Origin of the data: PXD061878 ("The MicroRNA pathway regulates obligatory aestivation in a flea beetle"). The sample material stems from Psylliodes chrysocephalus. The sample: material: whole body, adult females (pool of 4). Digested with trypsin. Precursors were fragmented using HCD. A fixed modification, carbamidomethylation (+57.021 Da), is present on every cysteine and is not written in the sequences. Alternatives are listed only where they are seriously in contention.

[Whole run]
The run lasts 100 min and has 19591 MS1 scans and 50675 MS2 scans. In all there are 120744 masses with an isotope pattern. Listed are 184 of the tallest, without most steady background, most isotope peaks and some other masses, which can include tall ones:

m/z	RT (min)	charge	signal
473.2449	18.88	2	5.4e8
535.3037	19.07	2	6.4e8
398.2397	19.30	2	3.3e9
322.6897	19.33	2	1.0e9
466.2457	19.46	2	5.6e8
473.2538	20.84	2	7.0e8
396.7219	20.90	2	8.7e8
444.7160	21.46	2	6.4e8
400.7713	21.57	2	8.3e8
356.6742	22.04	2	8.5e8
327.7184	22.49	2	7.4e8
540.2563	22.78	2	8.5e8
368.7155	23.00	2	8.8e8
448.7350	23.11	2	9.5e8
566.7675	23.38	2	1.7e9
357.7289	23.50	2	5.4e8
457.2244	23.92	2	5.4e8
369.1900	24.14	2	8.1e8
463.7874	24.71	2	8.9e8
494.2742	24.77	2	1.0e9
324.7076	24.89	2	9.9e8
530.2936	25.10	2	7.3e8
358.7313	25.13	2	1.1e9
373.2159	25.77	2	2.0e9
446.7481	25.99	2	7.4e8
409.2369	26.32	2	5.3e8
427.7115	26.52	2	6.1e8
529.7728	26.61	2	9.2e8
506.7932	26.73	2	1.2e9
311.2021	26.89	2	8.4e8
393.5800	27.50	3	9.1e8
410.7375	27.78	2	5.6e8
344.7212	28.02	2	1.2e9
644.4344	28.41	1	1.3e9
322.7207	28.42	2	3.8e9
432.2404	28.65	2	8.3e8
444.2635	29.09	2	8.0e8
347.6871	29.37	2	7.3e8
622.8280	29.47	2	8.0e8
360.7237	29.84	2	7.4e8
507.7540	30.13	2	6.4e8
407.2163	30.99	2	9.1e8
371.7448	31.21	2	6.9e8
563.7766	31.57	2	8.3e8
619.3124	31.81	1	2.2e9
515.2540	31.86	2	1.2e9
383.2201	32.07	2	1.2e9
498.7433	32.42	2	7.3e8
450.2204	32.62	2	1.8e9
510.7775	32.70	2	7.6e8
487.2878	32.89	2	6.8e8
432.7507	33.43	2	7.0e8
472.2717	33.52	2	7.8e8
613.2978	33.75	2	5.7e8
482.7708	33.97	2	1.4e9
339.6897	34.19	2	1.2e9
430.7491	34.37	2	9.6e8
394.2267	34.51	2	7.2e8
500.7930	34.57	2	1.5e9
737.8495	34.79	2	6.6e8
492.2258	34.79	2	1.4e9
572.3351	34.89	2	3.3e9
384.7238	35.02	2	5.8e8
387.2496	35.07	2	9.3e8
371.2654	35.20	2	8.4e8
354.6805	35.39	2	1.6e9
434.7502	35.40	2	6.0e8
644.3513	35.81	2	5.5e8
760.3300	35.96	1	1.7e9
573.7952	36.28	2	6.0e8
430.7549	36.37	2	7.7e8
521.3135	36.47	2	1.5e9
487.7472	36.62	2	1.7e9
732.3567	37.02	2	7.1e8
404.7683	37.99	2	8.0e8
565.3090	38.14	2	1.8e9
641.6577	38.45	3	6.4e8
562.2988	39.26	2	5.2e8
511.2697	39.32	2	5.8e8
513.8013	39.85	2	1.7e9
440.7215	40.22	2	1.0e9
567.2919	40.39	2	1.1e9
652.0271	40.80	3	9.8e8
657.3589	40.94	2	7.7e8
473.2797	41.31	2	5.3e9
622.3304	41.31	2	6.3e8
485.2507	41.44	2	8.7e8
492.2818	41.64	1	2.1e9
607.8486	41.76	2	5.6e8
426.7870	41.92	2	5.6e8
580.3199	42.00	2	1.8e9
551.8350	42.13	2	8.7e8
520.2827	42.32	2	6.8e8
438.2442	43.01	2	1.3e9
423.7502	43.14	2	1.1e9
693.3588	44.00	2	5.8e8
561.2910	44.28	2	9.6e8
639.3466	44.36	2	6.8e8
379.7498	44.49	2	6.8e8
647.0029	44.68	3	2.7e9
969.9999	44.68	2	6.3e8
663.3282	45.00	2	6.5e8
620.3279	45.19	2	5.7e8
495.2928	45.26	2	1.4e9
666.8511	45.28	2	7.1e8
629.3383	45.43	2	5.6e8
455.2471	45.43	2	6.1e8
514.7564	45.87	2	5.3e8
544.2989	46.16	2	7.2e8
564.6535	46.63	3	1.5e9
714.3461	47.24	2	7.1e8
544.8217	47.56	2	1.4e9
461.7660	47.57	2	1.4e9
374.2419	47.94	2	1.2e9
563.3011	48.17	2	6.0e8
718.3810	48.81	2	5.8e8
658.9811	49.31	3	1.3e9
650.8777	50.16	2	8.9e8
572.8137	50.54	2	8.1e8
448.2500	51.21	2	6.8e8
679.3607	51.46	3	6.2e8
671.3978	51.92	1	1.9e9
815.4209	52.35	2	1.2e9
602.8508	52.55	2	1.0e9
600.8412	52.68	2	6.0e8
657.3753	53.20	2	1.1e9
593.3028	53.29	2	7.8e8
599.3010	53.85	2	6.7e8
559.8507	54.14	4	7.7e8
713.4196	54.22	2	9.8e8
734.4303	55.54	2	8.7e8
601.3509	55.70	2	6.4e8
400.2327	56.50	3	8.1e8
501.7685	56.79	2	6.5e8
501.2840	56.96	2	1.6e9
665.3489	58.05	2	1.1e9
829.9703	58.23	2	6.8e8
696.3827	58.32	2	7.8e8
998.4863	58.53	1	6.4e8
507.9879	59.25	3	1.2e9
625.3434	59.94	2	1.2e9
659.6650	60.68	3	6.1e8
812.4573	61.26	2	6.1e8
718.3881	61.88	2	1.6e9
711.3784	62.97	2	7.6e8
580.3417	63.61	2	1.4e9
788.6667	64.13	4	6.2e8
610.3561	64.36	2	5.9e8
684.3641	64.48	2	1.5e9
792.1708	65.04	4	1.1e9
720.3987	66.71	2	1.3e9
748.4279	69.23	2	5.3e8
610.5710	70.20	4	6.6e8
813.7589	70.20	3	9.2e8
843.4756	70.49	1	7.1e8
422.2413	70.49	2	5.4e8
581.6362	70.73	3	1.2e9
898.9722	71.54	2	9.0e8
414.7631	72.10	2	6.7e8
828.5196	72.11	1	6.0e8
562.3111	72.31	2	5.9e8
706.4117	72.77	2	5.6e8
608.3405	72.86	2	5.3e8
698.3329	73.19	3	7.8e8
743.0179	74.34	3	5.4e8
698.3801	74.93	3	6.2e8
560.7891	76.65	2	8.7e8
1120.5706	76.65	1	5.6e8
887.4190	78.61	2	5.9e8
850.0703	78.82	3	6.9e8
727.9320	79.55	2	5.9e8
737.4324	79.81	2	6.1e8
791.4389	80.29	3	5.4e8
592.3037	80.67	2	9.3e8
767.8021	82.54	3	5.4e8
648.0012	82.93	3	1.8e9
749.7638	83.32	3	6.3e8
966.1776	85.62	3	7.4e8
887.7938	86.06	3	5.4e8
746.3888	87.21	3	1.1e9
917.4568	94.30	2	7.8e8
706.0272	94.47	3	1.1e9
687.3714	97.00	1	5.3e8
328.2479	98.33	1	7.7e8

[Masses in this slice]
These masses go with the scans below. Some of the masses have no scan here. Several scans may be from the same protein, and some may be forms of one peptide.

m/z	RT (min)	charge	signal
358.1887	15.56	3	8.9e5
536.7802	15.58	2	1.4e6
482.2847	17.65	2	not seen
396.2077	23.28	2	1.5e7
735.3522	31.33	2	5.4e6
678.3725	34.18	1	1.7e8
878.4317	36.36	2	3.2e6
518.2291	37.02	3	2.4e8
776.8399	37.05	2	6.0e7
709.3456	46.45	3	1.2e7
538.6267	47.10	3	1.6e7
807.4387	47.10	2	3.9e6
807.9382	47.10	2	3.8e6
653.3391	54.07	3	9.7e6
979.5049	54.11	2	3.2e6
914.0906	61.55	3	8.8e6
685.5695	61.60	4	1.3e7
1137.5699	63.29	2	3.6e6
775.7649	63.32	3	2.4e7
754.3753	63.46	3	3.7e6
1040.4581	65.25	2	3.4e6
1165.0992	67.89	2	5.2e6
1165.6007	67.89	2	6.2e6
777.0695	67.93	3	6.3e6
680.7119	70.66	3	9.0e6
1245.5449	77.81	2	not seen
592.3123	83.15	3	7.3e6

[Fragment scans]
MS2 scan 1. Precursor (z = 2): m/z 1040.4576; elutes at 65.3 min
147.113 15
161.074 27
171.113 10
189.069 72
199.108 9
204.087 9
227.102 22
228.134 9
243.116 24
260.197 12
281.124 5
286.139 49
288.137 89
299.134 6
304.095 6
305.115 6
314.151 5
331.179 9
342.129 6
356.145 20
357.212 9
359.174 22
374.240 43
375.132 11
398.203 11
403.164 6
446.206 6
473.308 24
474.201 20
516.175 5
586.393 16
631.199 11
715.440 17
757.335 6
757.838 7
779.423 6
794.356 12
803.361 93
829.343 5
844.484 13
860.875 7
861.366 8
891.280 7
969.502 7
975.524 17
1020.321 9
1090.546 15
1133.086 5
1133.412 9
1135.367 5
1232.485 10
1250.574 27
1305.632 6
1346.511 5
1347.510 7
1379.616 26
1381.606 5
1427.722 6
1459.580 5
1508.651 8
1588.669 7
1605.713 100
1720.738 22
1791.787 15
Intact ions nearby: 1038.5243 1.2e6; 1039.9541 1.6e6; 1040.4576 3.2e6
Peak assignments: 1605.713 -> y13, 803.361 -> y13 2+, 288.137 -> b3, 189.069 -> b2, 286.139 -> internal VAD, 374.240 -> y3, 1250.574 -> y10, 161.074 -> a2, 1379.616 -> y11, 473.308 -> y4, 1720.738 -> y14, 359.174 -> b4, 227.102 -> internal PE, 474.201 -> b5, 356.145 -> internal PEE, 715.440 -> y6, 975.524 -> y8, 586.393 -> y5, 1090.546 -> y9, 1791.787 -> y15, 147.113 -> y1, 844.484 -> y7, 260.197 -> y2, 794.356 -> y13-H2O 2+, 631.199 -> internal PEECD, 171.113 -> internal VA, 199.108 -> internal PE-CO, 228.134 -> internal NL, 331.179 -> a4, 357.212 -> y3-NH3, 1508.651 -> y12, 860.875 -> y14 2+, 446.206 -> a5, 342.129 -> internal DPE, 516.175 -> internal PEEC, 829.343 -> b8
Peptide matches:
1) GMVADPEECDMEELVNLK picked at isotope +1 [secure]
From: NADPH--cytochrome P450 reductase (PSYICH_LOCUS1634, A0A9P0CGC0)

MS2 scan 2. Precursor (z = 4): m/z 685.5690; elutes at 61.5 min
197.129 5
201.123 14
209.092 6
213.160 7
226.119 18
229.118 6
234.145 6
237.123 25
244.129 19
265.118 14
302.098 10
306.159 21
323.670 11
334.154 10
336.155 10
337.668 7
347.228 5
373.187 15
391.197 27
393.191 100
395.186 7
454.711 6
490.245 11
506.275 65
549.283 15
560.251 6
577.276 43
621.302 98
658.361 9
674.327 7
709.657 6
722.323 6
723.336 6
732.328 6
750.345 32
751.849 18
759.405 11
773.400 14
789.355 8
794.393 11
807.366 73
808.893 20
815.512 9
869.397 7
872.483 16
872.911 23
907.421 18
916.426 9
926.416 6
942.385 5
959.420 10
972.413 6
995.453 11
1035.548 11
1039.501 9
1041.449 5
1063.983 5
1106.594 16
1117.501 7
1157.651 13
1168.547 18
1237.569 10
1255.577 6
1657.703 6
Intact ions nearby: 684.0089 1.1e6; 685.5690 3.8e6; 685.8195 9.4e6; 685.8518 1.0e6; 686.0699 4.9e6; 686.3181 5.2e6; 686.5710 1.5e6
Peak assignments: 393.191 -> y3, 621.302 -> y5, 807.366 -> y7, 506.275 -> y4, 577.276 -> b4, 750.345 -> y6, 391.197 -> b3, 872.911 -> b14 2+, 306.159 -> y2, 244.129 -> b2, 751.849 -> b12 2+, 907.421 -> b15-H2O 2+, 226.119 -> b2-H2O, 549.283 -> a4, 373.187 -> b3-H2O, 201.123 -> internal IS, 773.400 -> b6, 995.453 -> y9, 302.098 -> internal GED, 334.154 -> internal FW, 1237.569 -> y11, 916.426 -> b15 2+, 789.355 -> y7-H2O, 1117.501 -> b19 2+, 674.327 -> b5, 337.668 -> b5 2+, 723.336 -> b11 2+, 560.251 -> b4-NH3, 454.711 -> y8 2+, 229.118 -> internal DI, 732.328 -> y6-H2O, 197.129 -> internal PV
Peptide matches:
1) DKFWPVVCEHFGIESTGEDISMR [secure]
From: NADPH--cytochrome P450 reductase (PSYICH_LOCUS1634, A0A9P0CGC0)
Looks chimeric with: TYAYLTPDLWK, 2+, precursor 685.85. Ions: 265.118 -> b2, 336.155 -> b3, 759.405 -> y6, 872.483 -> y7, 1035.548 -> y8, 1106.594 -> y9

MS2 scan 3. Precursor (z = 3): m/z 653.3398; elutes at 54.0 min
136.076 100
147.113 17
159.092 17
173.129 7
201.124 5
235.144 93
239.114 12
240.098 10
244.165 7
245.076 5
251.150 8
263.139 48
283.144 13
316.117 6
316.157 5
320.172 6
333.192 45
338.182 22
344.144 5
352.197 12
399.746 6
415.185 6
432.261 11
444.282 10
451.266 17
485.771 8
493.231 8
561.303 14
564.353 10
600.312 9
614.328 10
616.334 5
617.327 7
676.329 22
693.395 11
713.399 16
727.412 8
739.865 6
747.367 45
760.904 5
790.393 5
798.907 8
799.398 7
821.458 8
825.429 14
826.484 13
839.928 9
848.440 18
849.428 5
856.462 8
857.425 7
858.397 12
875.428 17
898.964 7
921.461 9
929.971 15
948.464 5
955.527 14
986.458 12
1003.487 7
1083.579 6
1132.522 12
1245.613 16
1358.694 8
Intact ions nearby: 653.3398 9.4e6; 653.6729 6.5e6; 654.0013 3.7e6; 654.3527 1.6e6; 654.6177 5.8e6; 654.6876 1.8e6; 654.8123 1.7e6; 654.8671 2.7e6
Peak assignments: 136.076 -> imm. Y, 235.144 -> a2, 263.139 -> b2, 747.367 -> y6, 333.192 -> y2, 676.329 -> y5, 338.182 -> internal VTH, 848.440 -> y14 2+, 147.113 -> y1, 159.092 -> imm. W, 451.266 -> internal VTHL, 875.428 -> y7, 713.399 -> b6, 1245.613 -> y10, 929.971 -> y15 2+, 955.527 -> b8, 561.303 -> y4, 826.484 -> b7, 1132.522 -> y9, 239.114 -> internal TH, 858.397 -> y7-NH3, 352.197 -> internal THL, 986.458 -> y8-NH3, 432.261 -> y3, 839.928 -> y14-NH3 2+, 600.312 -> b5, 921.461 -> y15-NH3 2+, 798.907 -> y13 2+, 1358.694 -> y11, 251.150 -> internal HL, 1003.487 -> y8, 173.129 -> internal VT-CO, 739.865 -> y12-NH3 2+, 316.117 -> internal ADE, 1083.579 -> b9, 415.185 -> internal ADEV, 320.172 -> internal VTH-H2O, 245.076 -> internal DE, 344.144 -> internal DEV, 201.124 -> internal VT, 790.393 -> y13-NH3 2+
Peptide matches:
1) VYVTHLLEQQADEVWK [secure]
From: NADPH--cytochrome P450 reductase (PSYICH_LOCUS1634, A0A9P0CGC0)

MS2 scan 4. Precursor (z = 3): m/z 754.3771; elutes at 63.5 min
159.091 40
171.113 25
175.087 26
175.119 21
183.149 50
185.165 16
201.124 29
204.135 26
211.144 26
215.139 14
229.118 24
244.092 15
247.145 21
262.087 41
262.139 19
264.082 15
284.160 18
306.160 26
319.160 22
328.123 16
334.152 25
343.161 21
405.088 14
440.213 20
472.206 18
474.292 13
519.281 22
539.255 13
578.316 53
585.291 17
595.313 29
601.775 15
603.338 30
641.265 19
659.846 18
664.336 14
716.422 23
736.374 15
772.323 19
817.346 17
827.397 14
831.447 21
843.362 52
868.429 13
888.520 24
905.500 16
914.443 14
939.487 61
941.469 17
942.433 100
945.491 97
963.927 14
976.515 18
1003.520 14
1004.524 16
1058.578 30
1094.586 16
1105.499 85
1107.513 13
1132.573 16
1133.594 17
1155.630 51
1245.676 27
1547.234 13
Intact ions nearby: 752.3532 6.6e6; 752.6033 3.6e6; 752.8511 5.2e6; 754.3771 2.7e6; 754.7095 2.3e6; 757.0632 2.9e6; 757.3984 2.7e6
Peak assignments: 942.433 -> b9, 945.491 -> y8, 1105.499 -> b10, 578.316 -> y10 2+, 843.362 -> b8, 1155.630 -> y10, 1058.578 -> y9, 603.338 -> y5, 716.422 -> y6, 343.161 -> internal IND, 831.447 -> y7, 440.213 -> internal PIND, 772.323 -> b7, 262.139 -> y2, 472.206 -> internal NDIE, 659.846 -> y11 2+, 941.469 -> b17-H2O 2+, 244.092 -> internal DAG, 601.775 -> b11 2+, 914.443 -> a9, 474.292 -> y4
Peptide matches:
1) YDAGDHLAVYPINDIELVDK picked at isotope +1 [secure]
From: NADPH--cytochrome P450 reductase (PSYICH_LOCUS1634, A0A9P0CGC0)

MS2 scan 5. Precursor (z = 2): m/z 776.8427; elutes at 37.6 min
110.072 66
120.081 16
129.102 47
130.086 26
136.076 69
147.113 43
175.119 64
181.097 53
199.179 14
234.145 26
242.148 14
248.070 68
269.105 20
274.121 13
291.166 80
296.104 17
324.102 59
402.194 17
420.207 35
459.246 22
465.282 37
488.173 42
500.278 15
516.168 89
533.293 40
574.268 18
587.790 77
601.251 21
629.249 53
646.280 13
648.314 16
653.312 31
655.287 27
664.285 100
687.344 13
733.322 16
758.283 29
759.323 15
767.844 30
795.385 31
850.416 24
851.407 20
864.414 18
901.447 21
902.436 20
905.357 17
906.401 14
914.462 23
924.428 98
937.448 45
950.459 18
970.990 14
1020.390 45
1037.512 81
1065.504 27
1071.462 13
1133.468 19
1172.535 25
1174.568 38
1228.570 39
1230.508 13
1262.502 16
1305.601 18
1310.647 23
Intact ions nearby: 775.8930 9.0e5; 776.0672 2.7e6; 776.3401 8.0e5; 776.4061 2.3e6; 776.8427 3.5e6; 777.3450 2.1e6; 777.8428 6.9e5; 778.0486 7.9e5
Peak assignments: 924.428 -> y8, 516.168 -> b4, 1037.512 -> y9, 291.166 -> y3, 587.790 -> y10 2+, 248.070 -> b2, 110.072 -> imm. H, 629.249 -> b5, 129.102 -> y1-H2O, 1020.390 -> b8, 147.113 -> y1, 488.173 -> a4, 533.293 -> y5, 1174.568 -> y10, 420.207 -> y4, 653.312 -> y11 2+, 795.385 -> y7, 767.844 -> precursor-H2O 2+, 758.283 -> b6, 130.086 -> y1-NH3, 234.145 -> y2, 269.105 -> internal MH, 1133.468 -> b9, 1305.601 -> y11, 402.194 -> y4-H2O, 905.357 -> b7, 120.081 -> imm. F, 1262.502 -> b10, 733.322 -> y12 2+, 648.314 -> y6
Peptide matches:
1) SCMHIEFDIEGSK [secure]
From: NADPH--cytochrome P450 reductase (PSYICH_LOCUS1634, A0A9P0CGC0)

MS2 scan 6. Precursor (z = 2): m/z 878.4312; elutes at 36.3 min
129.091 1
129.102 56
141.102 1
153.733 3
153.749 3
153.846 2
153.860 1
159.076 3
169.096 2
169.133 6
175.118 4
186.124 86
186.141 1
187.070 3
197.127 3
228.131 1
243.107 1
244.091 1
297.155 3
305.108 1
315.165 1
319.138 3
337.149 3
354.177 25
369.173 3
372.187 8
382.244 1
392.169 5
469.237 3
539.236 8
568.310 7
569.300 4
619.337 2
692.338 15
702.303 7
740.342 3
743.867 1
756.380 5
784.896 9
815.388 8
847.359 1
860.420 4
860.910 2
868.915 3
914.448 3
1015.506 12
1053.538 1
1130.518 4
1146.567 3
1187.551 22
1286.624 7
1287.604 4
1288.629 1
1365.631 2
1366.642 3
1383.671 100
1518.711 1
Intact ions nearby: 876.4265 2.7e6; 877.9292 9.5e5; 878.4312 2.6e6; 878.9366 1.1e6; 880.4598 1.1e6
Peak assignments: 1383.671 -> y12, 186.124 -> internal GK, 354.177 -> b4-H2O, 1187.551 -> y10, 692.338 -> y12 2+, 1015.506 -> y8, 784.896 -> y14 2+, 815.388 -> y6, 372.187 -> b4, 539.236 -> y4, 702.303 -> y5, 1286.624 -> y11, 568.310 -> b6, 169.133 -> internal PV-CO, 392.169 -> y3, 756.380 -> y13 2+, 1130.518 -> y9, 175.118 -> y1, 469.237 -> b5, 868.915 -> precursor-H2O 2+, 369.173 -> internal PVGD, 914.448 -> y7, 197.127 -> internal PV, 187.070 -> b2, 159.076 -> a2, 1366.642 -> y12-NH3, 297.155 -> internal EGK-H2O, 244.091 -> b3, 315.165 -> internal EGK, 1053.538 -> b11, 382.244 -> internal GKPV
Peptide matches:
1) GEGKPVGDTVLYFGCR picked at isotope +1 [secure]
From: NADPH--cytochrome P450 reductase (PSYICH_LOCUS1634, A0A9P0CGC0)

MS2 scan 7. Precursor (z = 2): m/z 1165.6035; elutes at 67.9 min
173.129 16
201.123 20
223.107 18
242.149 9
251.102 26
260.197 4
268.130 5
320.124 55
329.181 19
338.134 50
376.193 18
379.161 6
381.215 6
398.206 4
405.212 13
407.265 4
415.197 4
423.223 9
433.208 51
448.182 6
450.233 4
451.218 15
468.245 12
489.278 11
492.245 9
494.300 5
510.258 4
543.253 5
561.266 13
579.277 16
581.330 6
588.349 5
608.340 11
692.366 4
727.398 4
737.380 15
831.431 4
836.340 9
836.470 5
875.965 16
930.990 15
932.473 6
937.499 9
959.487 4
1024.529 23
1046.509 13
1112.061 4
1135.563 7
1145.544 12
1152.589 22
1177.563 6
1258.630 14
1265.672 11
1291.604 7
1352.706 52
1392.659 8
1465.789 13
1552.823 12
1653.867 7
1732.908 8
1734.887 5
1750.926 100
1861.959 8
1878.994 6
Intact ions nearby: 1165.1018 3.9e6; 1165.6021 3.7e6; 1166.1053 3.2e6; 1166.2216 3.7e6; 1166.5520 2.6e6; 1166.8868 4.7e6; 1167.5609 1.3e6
Peak assignments: 1750.926 -> y16, 320.124 -> b3-H2O, 1352.706 -> y12, 433.208 -> b4-H2O, 338.134 -> b3, 251.102 -> b2, 1024.529 -> y9, 1152.589 -> y10, 201.123 -> internal SI, 329.181 -> internal SIQ, 223.107 -> a2, 173.129 -> internal SI-CO, 579.277 -> b5, 875.965 -> y16 2+, 737.380 -> y6, 451.218 -> b4, 930.990 -> y17-H2O 2+, 1465.789 -> y13, 1046.509 -> b10-H2O, 561.266 -> b5-H2O, 1552.823 -> y14, 1265.672 -> y11, 608.340 -> y5, 423.223 -> a4, 242.149 -> internal IQ, 937.499 -> y8, 492.245 -> internal YSIQ, 1861.959 -> y17-NH3, 1732.908 -> y16-H2O, 1653.867 -> y15, 1135.563 -> y10-NH3, 1878.994 -> y17, 494.300 -> y4, 260.197 -> y2, 959.487 -> b9-H2O, 407.265 -> y3
Peptide matches:
1) SYSIQPTSISIQSTVENSFIK picked at isotope +1 [secure]
From: NADPH--cytochrome P450 reductase (PSYICH_LOCUS1634, A0A9P0CGC0)

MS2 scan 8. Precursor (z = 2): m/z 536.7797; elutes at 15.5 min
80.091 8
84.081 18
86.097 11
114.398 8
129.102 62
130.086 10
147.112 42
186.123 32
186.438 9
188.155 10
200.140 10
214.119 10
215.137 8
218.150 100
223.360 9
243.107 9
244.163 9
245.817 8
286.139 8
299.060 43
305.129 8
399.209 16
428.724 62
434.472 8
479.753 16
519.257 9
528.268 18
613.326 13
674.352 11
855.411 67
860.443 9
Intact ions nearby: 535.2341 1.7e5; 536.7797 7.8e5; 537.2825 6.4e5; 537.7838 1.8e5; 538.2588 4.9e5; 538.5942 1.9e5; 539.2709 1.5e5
Peak assignments: 218.150 -> y2, 855.411 -> b7, 129.102 -> y1-H2O, 147.112 -> y1, 84.081 -> imm. K-NH3, 528.268 -> precursor-NH3 2+, 399.209 -> b3, 479.753 -> y8 2+, 674.352 -> y6, 200.140 -> y2-H2O, 130.086 -> y1-NH3, 243.107 -> b2
Peptide matches:
1) NQRPPFDAK [secure]
From: NADPH--cytochrome P450 reductase (PSYICH_LOCUS1634, A0A9P0CGC0)

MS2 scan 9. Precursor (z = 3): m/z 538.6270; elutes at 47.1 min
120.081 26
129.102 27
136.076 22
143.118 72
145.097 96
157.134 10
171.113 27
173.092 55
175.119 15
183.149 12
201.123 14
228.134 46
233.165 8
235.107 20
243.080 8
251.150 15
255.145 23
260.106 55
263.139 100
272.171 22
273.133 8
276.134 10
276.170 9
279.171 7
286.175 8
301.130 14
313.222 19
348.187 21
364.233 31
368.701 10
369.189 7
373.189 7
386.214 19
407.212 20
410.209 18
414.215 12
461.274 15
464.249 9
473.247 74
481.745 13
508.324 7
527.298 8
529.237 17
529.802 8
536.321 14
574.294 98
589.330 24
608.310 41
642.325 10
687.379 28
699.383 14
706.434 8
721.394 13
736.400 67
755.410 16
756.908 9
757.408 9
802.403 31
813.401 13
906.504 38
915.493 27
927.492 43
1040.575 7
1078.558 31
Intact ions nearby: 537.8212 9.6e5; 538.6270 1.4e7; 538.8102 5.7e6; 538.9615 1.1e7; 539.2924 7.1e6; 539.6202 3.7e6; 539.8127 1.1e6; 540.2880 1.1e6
Peak assignments: 574.294 -> y5, 145.097 -> a2, 473.247 -> y4, 173.092 -> b2, 927.492 -> b8, 608.310 -> y10 2+, 1078.558 -> y9, 802.403 -> y7, 364.233 -> internal LLH, 687.379 -> y6, 915.493 -> y8, 255.145 -> y2-NH3, 136.076 -> imm. Y, 272.171 -> y2, 386.214 -> y3, 529.237 -> internal HYLD, 251.150 -> internal LH, 175.119 -> y1, 301.130 -> internal HY, 536.321 -> b5, 699.383 -> b6, 721.394 -> y12 2+, 414.215 -> internal LHY, 757.408 -> y13 2+ iso1, 756.908 -> y13 2+, 464.249 -> b8 2+, 286.175 -> b3, 527.298 -> internal LLHY, 273.133 -> internal HY-CO, 1040.575 -> b9, 369.189 -> y3-NH3, 508.324 -> a5
Peptide matches:
1) TALLHYLDITSNPR [secure]
From: NADPH--cytochrome P450 reductase (PSYICH_LOCUS1634, A0A9P0CGC0)

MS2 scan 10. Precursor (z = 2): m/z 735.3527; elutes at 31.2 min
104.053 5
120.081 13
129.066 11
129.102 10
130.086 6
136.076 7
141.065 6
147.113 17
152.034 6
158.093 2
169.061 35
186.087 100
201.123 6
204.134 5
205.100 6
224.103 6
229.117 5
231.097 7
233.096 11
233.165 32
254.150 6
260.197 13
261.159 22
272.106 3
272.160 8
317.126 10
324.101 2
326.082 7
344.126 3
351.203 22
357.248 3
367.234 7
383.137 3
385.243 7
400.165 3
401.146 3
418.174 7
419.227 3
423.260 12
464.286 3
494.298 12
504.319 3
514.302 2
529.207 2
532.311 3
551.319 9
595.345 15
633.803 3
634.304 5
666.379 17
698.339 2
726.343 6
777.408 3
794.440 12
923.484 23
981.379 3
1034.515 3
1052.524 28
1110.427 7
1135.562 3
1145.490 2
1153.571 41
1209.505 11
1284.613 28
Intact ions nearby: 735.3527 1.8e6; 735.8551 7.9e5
Peak assignments: 186.087 -> b2, 1153.571 -> y10, 169.061 -> b2-NH3, 1284.613 -> y11, 1052.524 -> y9, 923.484 -> y8, 147.113 -> y1, 666.379 -> y6, 595.345 -> y5, 260.197 -> y2, 794.440 -> y7, 423.260 -> y3, 494.298 -> y4, 233.096 -> internal MT, 317.126 -> b3, 129.102 -> y1-H2O, 136.076 -> imm. Y, 231.097 -> internal TE, 418.174 -> b4, 130.086 -> y1-NH3, 726.343 -> precursor-H2O 2+, 205.100 -> internal MT-CO, 104.053 -> imm. M, 633.803 -> y11-H2O 2+, 1034.515 -> y9-H2O, 400.165 -> b4-H2O, 1135.562 -> y10-H2O, 401.146 -> b4-NH3, 777.408 -> y7-NH3, 158.093 -> a2, 529.207 -> b5-H2O
Peptide matches:
1) GQMTEEQATAYLK [secure]
From: NADPH--cytochrome P450 reductase (PSYICH_LOCUS1634, A0A9P0CGC0)

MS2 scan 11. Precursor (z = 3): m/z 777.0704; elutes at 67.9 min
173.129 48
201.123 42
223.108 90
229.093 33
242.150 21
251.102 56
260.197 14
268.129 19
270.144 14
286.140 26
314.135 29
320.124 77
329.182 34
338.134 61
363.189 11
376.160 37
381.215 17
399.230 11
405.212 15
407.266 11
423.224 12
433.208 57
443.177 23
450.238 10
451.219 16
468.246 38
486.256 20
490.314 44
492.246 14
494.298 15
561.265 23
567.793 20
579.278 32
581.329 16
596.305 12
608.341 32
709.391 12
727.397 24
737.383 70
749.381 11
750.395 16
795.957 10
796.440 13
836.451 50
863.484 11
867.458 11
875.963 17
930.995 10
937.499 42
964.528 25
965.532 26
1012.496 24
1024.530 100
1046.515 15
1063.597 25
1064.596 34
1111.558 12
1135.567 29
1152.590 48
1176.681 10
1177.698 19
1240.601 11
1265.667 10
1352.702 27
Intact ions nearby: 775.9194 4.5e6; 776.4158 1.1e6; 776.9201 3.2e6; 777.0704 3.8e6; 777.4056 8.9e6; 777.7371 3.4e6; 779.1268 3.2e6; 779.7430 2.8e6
Peak assignments: 1024.530 -> y9, 223.108 -> a2, 320.124 -> b3-H2O, 737.383 -> y6, 338.134 -> b3, 433.208 -> b4-H2O, 251.102 -> b2, 836.451 -> y7, 1152.590 -> y10, 173.129 -> internal SI-CO, 937.499 -> y8, 201.123 -> internal SI, 329.182 -> internal SIQ, 608.341 -> y5, 579.278 -> b5, 1135.567 -> y10-NH3, 1352.702 -> y12, 286.140 -> internal PTS, 561.265 -> b5-H2O, 242.150 -> internal IQ, 486.256 -> internal PTSIS, 567.793 -> y10-H2O 2+, 268.129 -> internal PTS-H2O, 875.963 -> y16 2+, 451.219 -> b4, 1046.515 -> b10-H2O, 494.298 -> y4, 260.197 -> y2, 492.246 -> internal YSIQ, 423.224 -> a4, 867.458 -> y16-NH3 2+, 407.266 -> y3, 1265.667 -> y11, 930.995 -> y17-H2O 2+
Peptide matches:
1) SYSIQPTSISIQSTVENSFIK [secure]
From: NADPH--cytochrome P450 reductase (PSYICH_LOCUS1634, A0A9P0CGC0)

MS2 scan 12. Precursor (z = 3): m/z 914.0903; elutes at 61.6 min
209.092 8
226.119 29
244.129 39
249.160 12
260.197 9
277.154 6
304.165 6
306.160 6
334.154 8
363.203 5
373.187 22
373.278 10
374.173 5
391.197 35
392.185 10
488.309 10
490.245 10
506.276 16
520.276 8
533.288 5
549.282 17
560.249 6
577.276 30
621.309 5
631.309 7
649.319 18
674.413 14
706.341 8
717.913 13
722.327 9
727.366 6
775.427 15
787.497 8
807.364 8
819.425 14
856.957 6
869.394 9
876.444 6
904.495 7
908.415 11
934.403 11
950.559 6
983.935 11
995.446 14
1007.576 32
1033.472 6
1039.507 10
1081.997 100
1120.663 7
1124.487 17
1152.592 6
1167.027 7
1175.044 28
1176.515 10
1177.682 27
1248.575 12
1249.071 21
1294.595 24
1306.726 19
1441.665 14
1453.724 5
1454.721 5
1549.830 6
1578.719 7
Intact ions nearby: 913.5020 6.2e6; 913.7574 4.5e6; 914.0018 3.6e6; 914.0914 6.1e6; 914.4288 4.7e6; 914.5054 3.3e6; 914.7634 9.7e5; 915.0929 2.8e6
Peak assignments: 1081.997 -> y19 2+, 244.129 -> b2, 391.197 -> b3, 577.276 -> b4, 226.119 -> b2-H2O, 1175.044 -> y20 2+, 1294.595 -> y12, 373.187 -> b3-H2O, 1249.071 -> y21 2+ iso1, 549.282 -> a4, 1124.487 -> y10, 506.276 -> y4, 995.446 -> y9, 1441.665 -> y13, 1248.575 -> y21 2+, 983.935 -> y17 2+, 934.403 -> y16 2+, 908.415 -> y8, 722.327 -> internal PVVCEH, 334.154 -> internal FW, 807.364 -> y7, 1578.719 -> y14, 1033.472 -> y18 2+, 560.249 -> b4-NH3, 306.160 -> y2, 374.173 -> b3-NH3, 621.309 -> y5, 363.203 -> a3
Peptide matches:
1) DKFWPVVCEHFGIESTGEDISMR picked at isotope +1 [secure]
From: NADPH--cytochrome P450 reductase (PSYICH_LOCUS1634, A0A9P0CGC0)

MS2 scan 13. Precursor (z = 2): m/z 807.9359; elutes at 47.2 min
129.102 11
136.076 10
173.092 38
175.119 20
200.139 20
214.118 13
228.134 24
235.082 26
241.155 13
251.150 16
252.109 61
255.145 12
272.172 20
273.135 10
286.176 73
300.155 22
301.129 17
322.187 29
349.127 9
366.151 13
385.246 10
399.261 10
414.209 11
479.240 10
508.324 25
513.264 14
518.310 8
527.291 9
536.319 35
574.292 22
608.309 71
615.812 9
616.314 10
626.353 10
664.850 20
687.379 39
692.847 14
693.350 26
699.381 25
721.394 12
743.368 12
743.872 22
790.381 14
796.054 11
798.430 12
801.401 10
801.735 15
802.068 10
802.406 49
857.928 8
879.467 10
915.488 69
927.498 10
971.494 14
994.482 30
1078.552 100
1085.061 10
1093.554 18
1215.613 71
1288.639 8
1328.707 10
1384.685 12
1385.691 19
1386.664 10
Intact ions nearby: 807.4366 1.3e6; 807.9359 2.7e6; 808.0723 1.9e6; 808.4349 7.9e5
Peak assignments: 1078.552 -> y9, 286.176 -> b3, 1215.613 -> y10, 608.309 -> y10 2+, 915.488 -> y8, 802.406 -> y7, 687.379 -> y6, 173.092 -> b2, 536.319 -> b5, 508.324 -> a5, 699.381 -> b6, 574.292 -> y5, 175.119 -> y1, 664.850 -> y11 2+, 272.172 -> y2, 301.129 -> internal HY, 251.150 -> internal LH, 255.145 -> y2-NH3, 798.430 -> precursor-H2O 2+, 721.394 -> y12 2+, 136.076 -> imm. Y, 399.261 -> b4, 927.498 -> b8, 273.135 -> internal HY-CO, 1328.707 -> y11, 518.310 -> b5-H2O
Peptide matches:
1) TALLHYLDITSNPR picked at isotope +1 [secure]
From: NADPH--cytochrome P450 reductase (PSYICH_LOCUS1634, A0A9P0CGC0)

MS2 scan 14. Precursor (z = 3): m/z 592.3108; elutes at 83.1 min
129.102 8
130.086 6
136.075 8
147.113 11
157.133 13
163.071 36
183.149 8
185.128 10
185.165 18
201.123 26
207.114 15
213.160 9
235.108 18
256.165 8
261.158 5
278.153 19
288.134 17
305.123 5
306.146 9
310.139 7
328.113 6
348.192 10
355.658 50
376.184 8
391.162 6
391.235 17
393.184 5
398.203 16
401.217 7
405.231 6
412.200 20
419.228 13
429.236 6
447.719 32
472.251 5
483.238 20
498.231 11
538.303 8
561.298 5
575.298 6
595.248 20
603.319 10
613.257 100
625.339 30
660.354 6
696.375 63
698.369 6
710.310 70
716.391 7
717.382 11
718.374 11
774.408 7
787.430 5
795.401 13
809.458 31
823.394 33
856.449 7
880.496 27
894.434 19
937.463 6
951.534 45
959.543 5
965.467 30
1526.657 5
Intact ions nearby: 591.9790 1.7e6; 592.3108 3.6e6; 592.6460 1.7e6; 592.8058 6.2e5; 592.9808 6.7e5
Peak assignments: 613.257 -> b5, 710.310 -> b6, 696.375 -> y6, 355.658 -> b6 2+, 951.534 -> y9, 823.394 -> b7, 447.719 -> b8 2+, 809.458 -> y7, 625.339 -> y5, 965.467 -> b9, 880.496 -> y8, 595.248 -> b5-H2O, 412.200 -> b7 2+, 483.238 -> b9 2+, 894.434 -> b8, 278.153 -> y2, 235.108 -> internal SF, 288.134 -> internal ASF-H2O, 391.235 -> y3, 207.114 -> internal SF-CO, 419.228 -> internal LASF, 157.133 -> internal IA-CO, 795.401 -> a7, 147.113 -> y1, 498.231 -> b4, 348.192 -> internal SFL, 185.128 -> internal IA, 306.146 -> internal ASF, 538.303 -> y4, 256.165 -> internal IAA, 129.102 -> y1-H2O, 405.231 -> y7 2+, 328.113 -> internal PDD, 130.086 -> y1-NH3, 575.298 -> b11 2+, 261.158 -> internal FL
Peptide matches:
1) ERPDDPIAALASFLMK picked at isotope +1 [secure]
From: Dpy-30-like protein (PSYICH_LOCUS4060, A0A9P0G918)

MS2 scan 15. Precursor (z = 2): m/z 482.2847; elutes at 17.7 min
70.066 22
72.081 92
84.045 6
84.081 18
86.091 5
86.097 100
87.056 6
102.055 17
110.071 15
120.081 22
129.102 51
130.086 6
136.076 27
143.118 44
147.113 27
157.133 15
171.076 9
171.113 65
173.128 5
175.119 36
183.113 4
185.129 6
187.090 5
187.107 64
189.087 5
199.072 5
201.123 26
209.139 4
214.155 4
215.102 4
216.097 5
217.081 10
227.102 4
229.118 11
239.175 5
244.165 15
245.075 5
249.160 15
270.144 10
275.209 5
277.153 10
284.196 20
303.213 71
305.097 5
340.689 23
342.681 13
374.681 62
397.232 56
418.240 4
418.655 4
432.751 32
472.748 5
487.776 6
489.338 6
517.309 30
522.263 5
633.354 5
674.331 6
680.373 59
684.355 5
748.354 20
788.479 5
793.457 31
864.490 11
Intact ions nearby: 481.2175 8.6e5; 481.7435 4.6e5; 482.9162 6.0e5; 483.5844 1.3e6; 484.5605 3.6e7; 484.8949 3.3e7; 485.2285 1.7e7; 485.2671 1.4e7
Peak assignments: 86.097 -> imm. L/I, 72.081 -> imm. V, 303.213 -> y2, 171.113 -> b2, 187.107 -> internal VD-CO, 680.373 -> y5, 397.232 -> y6 2+, 143.118 -> a2, 175.119 -> y1, 432.751 -> y7 2+, 793.457 -> y6, 517.309 -> y4, 136.076 -> imm. Y, 340.689 -> y5 2+, 284.196 -> b3, 84.081 -> imm. K-NH3, 157.133 -> internal AI-CO, 249.160 -> internal IY-CO, 864.490 -> y7, 277.153 -> internal IY, 185.129 -> internal AI, 418.240 -> y3, 215.102 -> internal VD
Peptide matches:
1) VAIYVDKR [secure]
From: NADPH--cytochrome P450 reductase (PSYICH_LOCUS1634, A0A9P0CGC0)

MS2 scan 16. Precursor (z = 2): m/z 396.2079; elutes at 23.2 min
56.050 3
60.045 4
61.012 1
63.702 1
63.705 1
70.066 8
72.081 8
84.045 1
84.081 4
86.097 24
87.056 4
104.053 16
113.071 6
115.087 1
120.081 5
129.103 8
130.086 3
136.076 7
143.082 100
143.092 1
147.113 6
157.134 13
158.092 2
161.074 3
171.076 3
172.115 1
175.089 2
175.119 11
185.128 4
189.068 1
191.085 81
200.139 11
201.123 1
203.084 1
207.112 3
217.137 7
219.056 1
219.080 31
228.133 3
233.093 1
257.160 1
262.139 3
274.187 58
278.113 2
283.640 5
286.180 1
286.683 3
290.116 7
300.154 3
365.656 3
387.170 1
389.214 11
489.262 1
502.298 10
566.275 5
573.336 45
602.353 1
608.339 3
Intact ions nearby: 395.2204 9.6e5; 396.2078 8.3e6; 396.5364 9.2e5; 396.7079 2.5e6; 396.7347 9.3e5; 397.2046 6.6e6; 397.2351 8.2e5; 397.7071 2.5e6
Peak assignments: 191.085 -> a2, 274.187 -> y2, 573.336 -> y5, 219.080 -> b2, 86.097 -> imm. L/I, 104.053 -> imm. M, 157.134 -> internal AL-CO, 175.119 -> y1, 389.214 -> y3, 502.298 -> y4, 72.081 -> imm. V, 290.116 -> b3, 60.045 -> a1, 185.128 -> internal AL, 300.154 -> internal ALD, 158.092 -> y1-NH3, 175.089 -> internal MA-CO, 203.084 -> internal MA, 257.160 -> y2-NH3
Peptide matches:
1) SMALDVR [secure]
From: NADPH--cytochrome P450 reductase (PSYICH_LOCUS1634, A0A9P0CGC0)

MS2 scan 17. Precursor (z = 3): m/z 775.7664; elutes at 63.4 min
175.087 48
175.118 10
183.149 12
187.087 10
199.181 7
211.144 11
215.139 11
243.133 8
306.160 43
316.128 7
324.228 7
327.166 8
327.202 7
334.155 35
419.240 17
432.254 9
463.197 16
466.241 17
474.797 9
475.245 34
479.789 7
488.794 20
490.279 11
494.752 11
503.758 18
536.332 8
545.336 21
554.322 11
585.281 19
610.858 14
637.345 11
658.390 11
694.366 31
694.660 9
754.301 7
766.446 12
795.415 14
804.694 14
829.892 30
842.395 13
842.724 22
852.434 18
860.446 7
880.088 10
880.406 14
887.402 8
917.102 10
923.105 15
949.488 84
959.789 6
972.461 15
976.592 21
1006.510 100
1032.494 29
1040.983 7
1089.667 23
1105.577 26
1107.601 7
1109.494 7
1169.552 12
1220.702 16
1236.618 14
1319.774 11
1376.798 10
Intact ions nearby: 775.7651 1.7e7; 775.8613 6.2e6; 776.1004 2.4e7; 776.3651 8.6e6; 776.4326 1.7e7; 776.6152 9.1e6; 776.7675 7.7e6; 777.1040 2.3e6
Peak assignments: 1006.510 -> y10, 949.488 -> y9, 475.245 -> y9 2+, 694.366 -> y6, 1105.577 -> y11, 1089.667 -> b10, 545.336 -> b10 2+, 488.794 -> b9 2+, 503.758 -> y10 2+, 852.434 -> y8, 466.241 -> y9-H2O 2+, 419.240 -> y3, 1220.702 -> b11, 1236.618 -> y12, 795.415 -> y7, 610.858 -> b11 2+, 183.149 -> a2, 766.446 -> b7, 211.144 -> b2, 494.752 -> y10-H2O 2+, 637.345 -> y5, 490.279 -> y4, 1319.774 -> b12, 175.118 -> y1, 1376.798 -> b13, 432.254 -> b8 2+, 536.332 -> b10-H2O 2+, 327.166 -> internal PQT, 479.789 -> b9-H2O 2+, 324.228 -> internal PII, 327.202 -> internal PTK
Peptide matches:
1) LPTKPQTPIIMVGPGTGFAPFR [secure]
From: NADPH--cytochrome P450 reductase (PSYICH_LOCUS1634, A0A9P0CGC0)

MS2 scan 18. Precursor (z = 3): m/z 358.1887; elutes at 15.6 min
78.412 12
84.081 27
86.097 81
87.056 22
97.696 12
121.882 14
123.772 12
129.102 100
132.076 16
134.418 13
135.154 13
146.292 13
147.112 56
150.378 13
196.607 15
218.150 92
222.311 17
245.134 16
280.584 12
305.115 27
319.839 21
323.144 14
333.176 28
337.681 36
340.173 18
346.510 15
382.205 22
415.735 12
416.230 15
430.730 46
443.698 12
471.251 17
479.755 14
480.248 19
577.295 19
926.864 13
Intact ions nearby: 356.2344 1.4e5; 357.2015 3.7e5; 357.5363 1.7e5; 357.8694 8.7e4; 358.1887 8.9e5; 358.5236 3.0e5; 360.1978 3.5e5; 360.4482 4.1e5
The same neutral mass as scan 8, at another charge and at about the same time. The peaks in common include that scan's y1, y2 and y8 2+.
Peak assignments: 129.102 -> y1-H2O, 218.150 -> y2, 147.112 -> y1, 337.681 -> y6 2+, 333.176 -> y3, 84.081 -> imm. K-NH3, 87.056 -> a1, 577.295 -> y5, 480.248 -> y4, 471.251 -> y8-NH3 2+, 479.755 -> y8 2+, 415.735 -> y7 2+
Peptide matches:
1) NQRPPFDAK [secure]
From: NADPH--cytochrome P450 reductase (PSYICH_LOCUS1634, A0A9P0CGC0)

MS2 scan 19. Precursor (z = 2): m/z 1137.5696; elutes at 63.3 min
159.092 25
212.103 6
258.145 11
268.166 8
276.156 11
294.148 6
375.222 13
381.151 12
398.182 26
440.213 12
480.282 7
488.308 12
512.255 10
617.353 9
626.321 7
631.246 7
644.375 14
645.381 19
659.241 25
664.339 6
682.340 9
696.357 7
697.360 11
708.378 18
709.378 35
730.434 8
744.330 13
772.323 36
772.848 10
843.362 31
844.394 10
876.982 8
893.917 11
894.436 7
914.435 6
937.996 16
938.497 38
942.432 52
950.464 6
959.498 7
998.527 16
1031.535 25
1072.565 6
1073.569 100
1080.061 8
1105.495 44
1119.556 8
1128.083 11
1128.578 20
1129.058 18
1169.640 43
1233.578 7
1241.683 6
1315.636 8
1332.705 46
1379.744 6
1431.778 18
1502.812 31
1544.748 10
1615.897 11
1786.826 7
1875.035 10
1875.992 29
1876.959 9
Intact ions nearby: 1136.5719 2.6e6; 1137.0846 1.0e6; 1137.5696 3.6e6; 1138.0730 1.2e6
Peak assignments: nothing assigned
Peptide matches: no reliable match

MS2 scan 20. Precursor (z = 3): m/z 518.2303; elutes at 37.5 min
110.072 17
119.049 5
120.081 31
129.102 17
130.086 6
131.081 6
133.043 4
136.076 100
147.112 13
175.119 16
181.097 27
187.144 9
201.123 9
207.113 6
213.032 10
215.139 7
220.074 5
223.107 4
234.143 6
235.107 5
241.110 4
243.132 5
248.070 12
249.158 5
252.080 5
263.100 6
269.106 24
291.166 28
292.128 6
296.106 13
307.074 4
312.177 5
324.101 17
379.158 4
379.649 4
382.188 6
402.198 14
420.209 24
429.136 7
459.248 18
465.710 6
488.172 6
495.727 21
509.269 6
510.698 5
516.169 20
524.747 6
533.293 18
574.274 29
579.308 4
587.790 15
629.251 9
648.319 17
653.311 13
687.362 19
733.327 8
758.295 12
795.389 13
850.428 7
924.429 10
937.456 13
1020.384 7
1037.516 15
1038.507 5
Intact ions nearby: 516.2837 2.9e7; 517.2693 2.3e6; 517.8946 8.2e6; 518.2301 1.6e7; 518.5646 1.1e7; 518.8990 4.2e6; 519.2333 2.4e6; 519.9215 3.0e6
The same neutral mass as scan 5, in a different charge state and at about the same time. Recurring here: scan 5's y5, y6, y7, y8, y9, y10 2+, y11 2+ and y12 2+.
Peak assignments: 120.081 -> imm. F, 291.166 -> y3, 269.106 -> internal MH, 420.209 -> y4, 516.169 -> b4, 533.293 -> y5, 110.072 -> imm. H, 648.319 -> y6, 129.102 -> y1-H2O, 587.790 -> y10 2+, 1037.516 -> y9, 402.198 -> y4-H2O, 653.311 -> y11 2+, 795.389 -> y7, 147.112 -> y1, 248.070 -> b2, 758.295 -> b6, 924.429 -> y8, 629.251 -> b5, 733.327 -> y12 2+, 1020.384 -> b8, 215.139 -> internal IE-CO, 429.136 -> internal CMH, 234.143 -> y2, 130.086 -> y1-NH3, 488.172 -> a4, 263.100 -> internal FD, 382.188 -> internal MHI, 220.074 -> a2, 243.132 -> internal IE, 510.698 -> b8 2+, 235.107 -> internal FD-CO, 241.110 -> internal MH-CO, 379.649 -> b6 2+, 133.043 -> imm. C(cam)
Peptide matches:
1) SCMHIEFDIEGSK [secure]
From: NADPH--cytochrome P450 reductase (PSYICH_LOCUS1634, A0A9P0CGC0)

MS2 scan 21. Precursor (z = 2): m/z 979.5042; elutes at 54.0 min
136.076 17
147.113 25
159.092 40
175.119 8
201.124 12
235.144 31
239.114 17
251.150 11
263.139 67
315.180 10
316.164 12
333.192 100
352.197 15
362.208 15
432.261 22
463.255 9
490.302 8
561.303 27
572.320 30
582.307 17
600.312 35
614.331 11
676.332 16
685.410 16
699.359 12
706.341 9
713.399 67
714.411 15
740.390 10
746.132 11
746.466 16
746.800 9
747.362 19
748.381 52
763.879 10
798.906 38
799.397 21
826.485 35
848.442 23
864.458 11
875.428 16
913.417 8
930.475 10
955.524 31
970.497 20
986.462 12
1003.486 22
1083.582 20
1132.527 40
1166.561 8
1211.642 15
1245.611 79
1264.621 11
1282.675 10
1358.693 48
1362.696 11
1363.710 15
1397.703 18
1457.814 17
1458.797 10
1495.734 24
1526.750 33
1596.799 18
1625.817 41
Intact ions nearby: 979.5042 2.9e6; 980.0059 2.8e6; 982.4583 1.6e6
Same neutral mass as scan 3, in a different charge state and at about the same time. The peaks in common include scan 3's y6, y7, y8, y9, y10, y11, y13 2+ and y14 2+.
Peak assignments: 333.192 -> y2, 1245.611 -> y10, 263.139 -> b2, 713.399 -> b6, 748.381 -> y12 2+, 1358.693 -> y11, 1625.817 -> b14, 159.092 -> imm. W, 1132.527 -> y9, 798.906 -> y13 2+, 600.312 -> b5, 826.485 -> b7, 1526.750 -> b13, 235.144 -> a2, 955.524 -> b8, 572.320 -> a5, 561.303 -> y4, 147.113 -> y1, 848.442 -> y14 2+, 432.261 -> y3, 1003.486 -> y8, 1083.582 -> b9, 970.497 -> precursor-H2O 2+, 747.362 -> y6, 1596.799 -> y13, 1397.703 -> b12, 136.076 -> imm. Y, 239.114 -> internal TH, 582.307 -> b5-H2O, 875.428 -> y7, 676.332 -> y5, 352.197 -> internal THL, 1211.642 -> b10, 362.208 -> b3, 699.359 -> b12 2+, 201.124 -> internal VT, 316.164 -> y2-NH3, 986.462 -> y8-NH3, 251.150 -> internal HL, 1282.675 -> b11, 315.180 -> y2-H2O, 763.879 -> b13 2+, 463.255 -> b4
Peptide matches:
1) VYVTHLLEQQADEVWK [secure]
From: NADPH--cytochrome P450 reductase (PSYICH_LOCUS1634, A0A9P0CGC0)

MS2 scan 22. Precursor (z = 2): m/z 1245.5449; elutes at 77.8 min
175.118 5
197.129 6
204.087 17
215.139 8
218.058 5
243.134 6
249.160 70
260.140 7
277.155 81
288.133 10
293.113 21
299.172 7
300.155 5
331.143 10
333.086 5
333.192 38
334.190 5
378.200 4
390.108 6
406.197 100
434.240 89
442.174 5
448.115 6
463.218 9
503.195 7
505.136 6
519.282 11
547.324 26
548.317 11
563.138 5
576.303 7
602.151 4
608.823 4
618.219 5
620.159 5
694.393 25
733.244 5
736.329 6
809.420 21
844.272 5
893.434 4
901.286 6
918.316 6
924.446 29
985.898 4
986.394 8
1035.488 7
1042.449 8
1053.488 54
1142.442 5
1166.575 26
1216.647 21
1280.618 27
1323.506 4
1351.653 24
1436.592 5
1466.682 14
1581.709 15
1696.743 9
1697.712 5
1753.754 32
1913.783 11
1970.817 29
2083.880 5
Peak assignments: 406.197 -> b3, 434.240 -> y3, 277.155 -> b2, 249.160 -> a2, 1053.488 -> y8, 333.192 -> y2, 1753.754 -> y15, 924.446 -> y7, 1970.817 -> y17, 1280.618 -> y10, 1166.575 -> y9, 547.324 -> y4, 694.393 -> y5, 1351.653 -> y11, 809.420 -> y6, 293.113 -> internal YE, 1581.709 -> y13, 1466.682 -> y12, 1913.783 -> y16, 519.282 -> b4, 288.133 -> internal TW, 331.143 -> internal LGC, 1696.743 -> y14, 463.218 -> internal YELG, 986.394 -> y17 2+ iso1, 1042.449 -> y18 2+, 215.139 -> internal IT, 260.140 -> internal TW-CO, 1035.488 -> y8-H2O, 576.303 -> b5, 299.172 -> internal ANI, 390.108 -> internal GCGD, 448.115 -> internal CGDD, 243.134 -> internal EL, 197.129 -> internal IT-H2O, 736.329 -> b6, 333.086 -> internal CGD, 1436.592 -> b13, 218.058 -> internal GC, 300.155 -> internal ELG, 2083.880 -> y18, 378.200 -> a3, 1323.506 -> b12, 985.898 -> y17 2+
Peptide matches:
1) LYELGCGDDDANIEDDFITWK picked at isotope +1 [secure]
From: NADPH--cytochrome P450 reductase (PSYICH_LOCUS1634, A0A9P0CGC0)

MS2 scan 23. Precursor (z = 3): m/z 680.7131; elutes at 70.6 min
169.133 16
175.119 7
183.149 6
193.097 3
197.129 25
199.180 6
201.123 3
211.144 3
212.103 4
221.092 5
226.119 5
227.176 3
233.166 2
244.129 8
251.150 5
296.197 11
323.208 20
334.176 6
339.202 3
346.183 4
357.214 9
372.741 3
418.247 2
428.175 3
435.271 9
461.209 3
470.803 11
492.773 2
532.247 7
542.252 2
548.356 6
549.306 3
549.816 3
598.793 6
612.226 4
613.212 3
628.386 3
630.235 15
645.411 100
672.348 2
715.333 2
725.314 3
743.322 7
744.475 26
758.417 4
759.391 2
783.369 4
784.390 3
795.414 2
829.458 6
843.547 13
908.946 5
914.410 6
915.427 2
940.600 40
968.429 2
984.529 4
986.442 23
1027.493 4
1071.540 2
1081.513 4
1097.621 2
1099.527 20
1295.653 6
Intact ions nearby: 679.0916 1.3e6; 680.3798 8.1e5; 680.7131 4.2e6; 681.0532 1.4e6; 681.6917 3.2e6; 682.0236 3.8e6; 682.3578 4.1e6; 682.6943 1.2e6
Peak assignments: 645.411 -> y5, 940.600 -> y8, 744.475 -> y6, 197.129 -> internal PV, 986.442 -> b9, 1099.527 -> b10, 323.208 -> y5 2+, 169.133 -> internal PV-CO, 630.235 -> internal PNSESD, 843.547 -> y7, 296.197 -> internal PVV, 470.803 -> y8 2+, 435.271 -> y3, 357.214 -> b3, 244.129 -> b2, 175.119 -> y1, 548.356 -> y4, 1295.653 -> b12, 598.793 -> b11 2+, 183.149 -> internal IP-CO, 226.119 -> b2-H2O, 1081.513 -> b10-H2O, 212.103 -> internal PN, 428.175 -> internal PNSE, 211.144 -> internal IP, 339.202 -> b3-H2O, 784.390 -> b7, 372.741 -> y6 2+, 418.247 -> y3-NH3, 968.429 -> b9-H2O
Peptide matches:
1) DKIPNSESDLPVVPIFIR picked at isotope +1 [secure]
From: NADPH--cytochrome P450 reductase (PSYICH_LOCUS1634, A0A9P0CGC0)

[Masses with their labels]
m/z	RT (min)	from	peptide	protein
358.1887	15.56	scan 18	NQRPPFDAK	NADPH--cytochrome P450 reductase (A0A9P0CGC0)
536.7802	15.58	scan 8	NQRPPFDAK	NADPH--cytochrome P450 reductase (A0A9P0CGC0)
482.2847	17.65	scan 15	VAIYVDKR	NADPH--cytochrome P450 reductase (A0A9P0CGC0)
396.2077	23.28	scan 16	SMALDVR	NADPH--cytochrome P450 reductase (A0A9P0CGC0)
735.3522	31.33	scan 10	GQMTEEQATAYLK	NADPH--cytochrome P450 reductase (A0A9P0CGC0)
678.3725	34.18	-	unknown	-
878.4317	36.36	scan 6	GEGKPVGDTVLYFGCR picked at isotope +1	NADPH--cytochrome P450 reductase (A0A9P0CGC0)
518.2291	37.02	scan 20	SCMHIEFDIEGSK	NADPH--cytochrome P450 reductase (A0A9P0CGC0)
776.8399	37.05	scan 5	SCMHIEFDIEGSK	NADPH--cytochrome P450 reductase (A0A9P0CGC0)
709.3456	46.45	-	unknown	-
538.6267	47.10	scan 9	TALLHYLDITSNPR	NADPH--cytochrome P450 reductase (A0A9P0CGC0)
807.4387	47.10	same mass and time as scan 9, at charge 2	TALLHYLDITSNPR	NADPH--cytochrome P450 reductase (A0A9P0CGC0)
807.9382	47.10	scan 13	TALLHYLDITSNPR picked at isotope +1	NADPH--cytochrome P450 reductase (A0A9P0CGC0)
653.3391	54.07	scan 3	VYVTHLLEQQADEVWK	NADPH--cytochrome P450 reductase (A0A9P0CGC0)
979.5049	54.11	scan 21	VYVTHLLEQQADEVWK	NADPH--cytochrome P450 reductase (A0A9P0CGC0)
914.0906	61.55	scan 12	DKFWPVVCEHFGIESTGEDISMR picked at isotope +1	NADPH--cytochrome P450 reductase (A0A9P0CGC0)
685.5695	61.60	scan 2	DKFWPVVCEHFGIESTGEDISMR	NADPH--cytochrome P450 reductase (A0A9P0CGC0)
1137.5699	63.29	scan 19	unknown	-
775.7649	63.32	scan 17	LPTKPQTPIIMVGPGTGFAPFR	NADPH--cytochrome P450 reductase (A0A9P0CGC0)
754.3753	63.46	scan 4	YDAGDHLAVYPINDIELVDK picked at isotope +1	NADPH--cytochrome P450 reductase (A0A9P0CGC0)
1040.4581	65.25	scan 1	GMVADPEECDMEELVNLK picked at isotope +1	NADPH--cytochrome P450 reductase (A0A9P0CGC0)
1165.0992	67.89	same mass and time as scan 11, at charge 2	SYSIQPTSISIQSTVENSFIK	NADPH--cytochrome P450 reductase (A0A9P0CGC0)
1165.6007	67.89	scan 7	SYSIQPTSISIQSTVENSFIK picked at isotope +1	NADPH--cytochrome P450 reductase (A0A9P0CGC0)
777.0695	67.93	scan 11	SYSIQPTSISIQSTVENSFIK	NADPH--cytochrome P450 reductase (A0A9P0CGC0)
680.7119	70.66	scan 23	DKIPNSESDLPVVPIFIR picked at isotope +1	NADPH--cytochrome P450 reductase (A0A9P0CGC0)
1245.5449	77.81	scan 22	LYELGCGDDDANIEDDFITWK picked at isotope +1	NADPH--cytochrome P450 reductase (A0A9P0CGC0)
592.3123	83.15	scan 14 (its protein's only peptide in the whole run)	ERPDDPIAALASFLMK picked at isotope +1	Dpy-30-like protein (A0A9P0G918) (rests on one peptide)

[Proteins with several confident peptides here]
- Scans 1, 2, 3, 4, 5, 6, 7, 8, 9, 10, 11, 12, 13, 15, 16, 17, 18, 20, 21, 22 and 23: 15 peptides of NADPH--cytochrome P450 reductase (PSYICH_LOCUS1634, A0A9P0CGC0). These scans cover residues 74-94, 132-149, 207-214, 223-266, 293-301, 321-333, 336-355, 391-404, 518-535, 541-562, 573-588, 623-638, 655-661 and 672-684 of its 698 residues.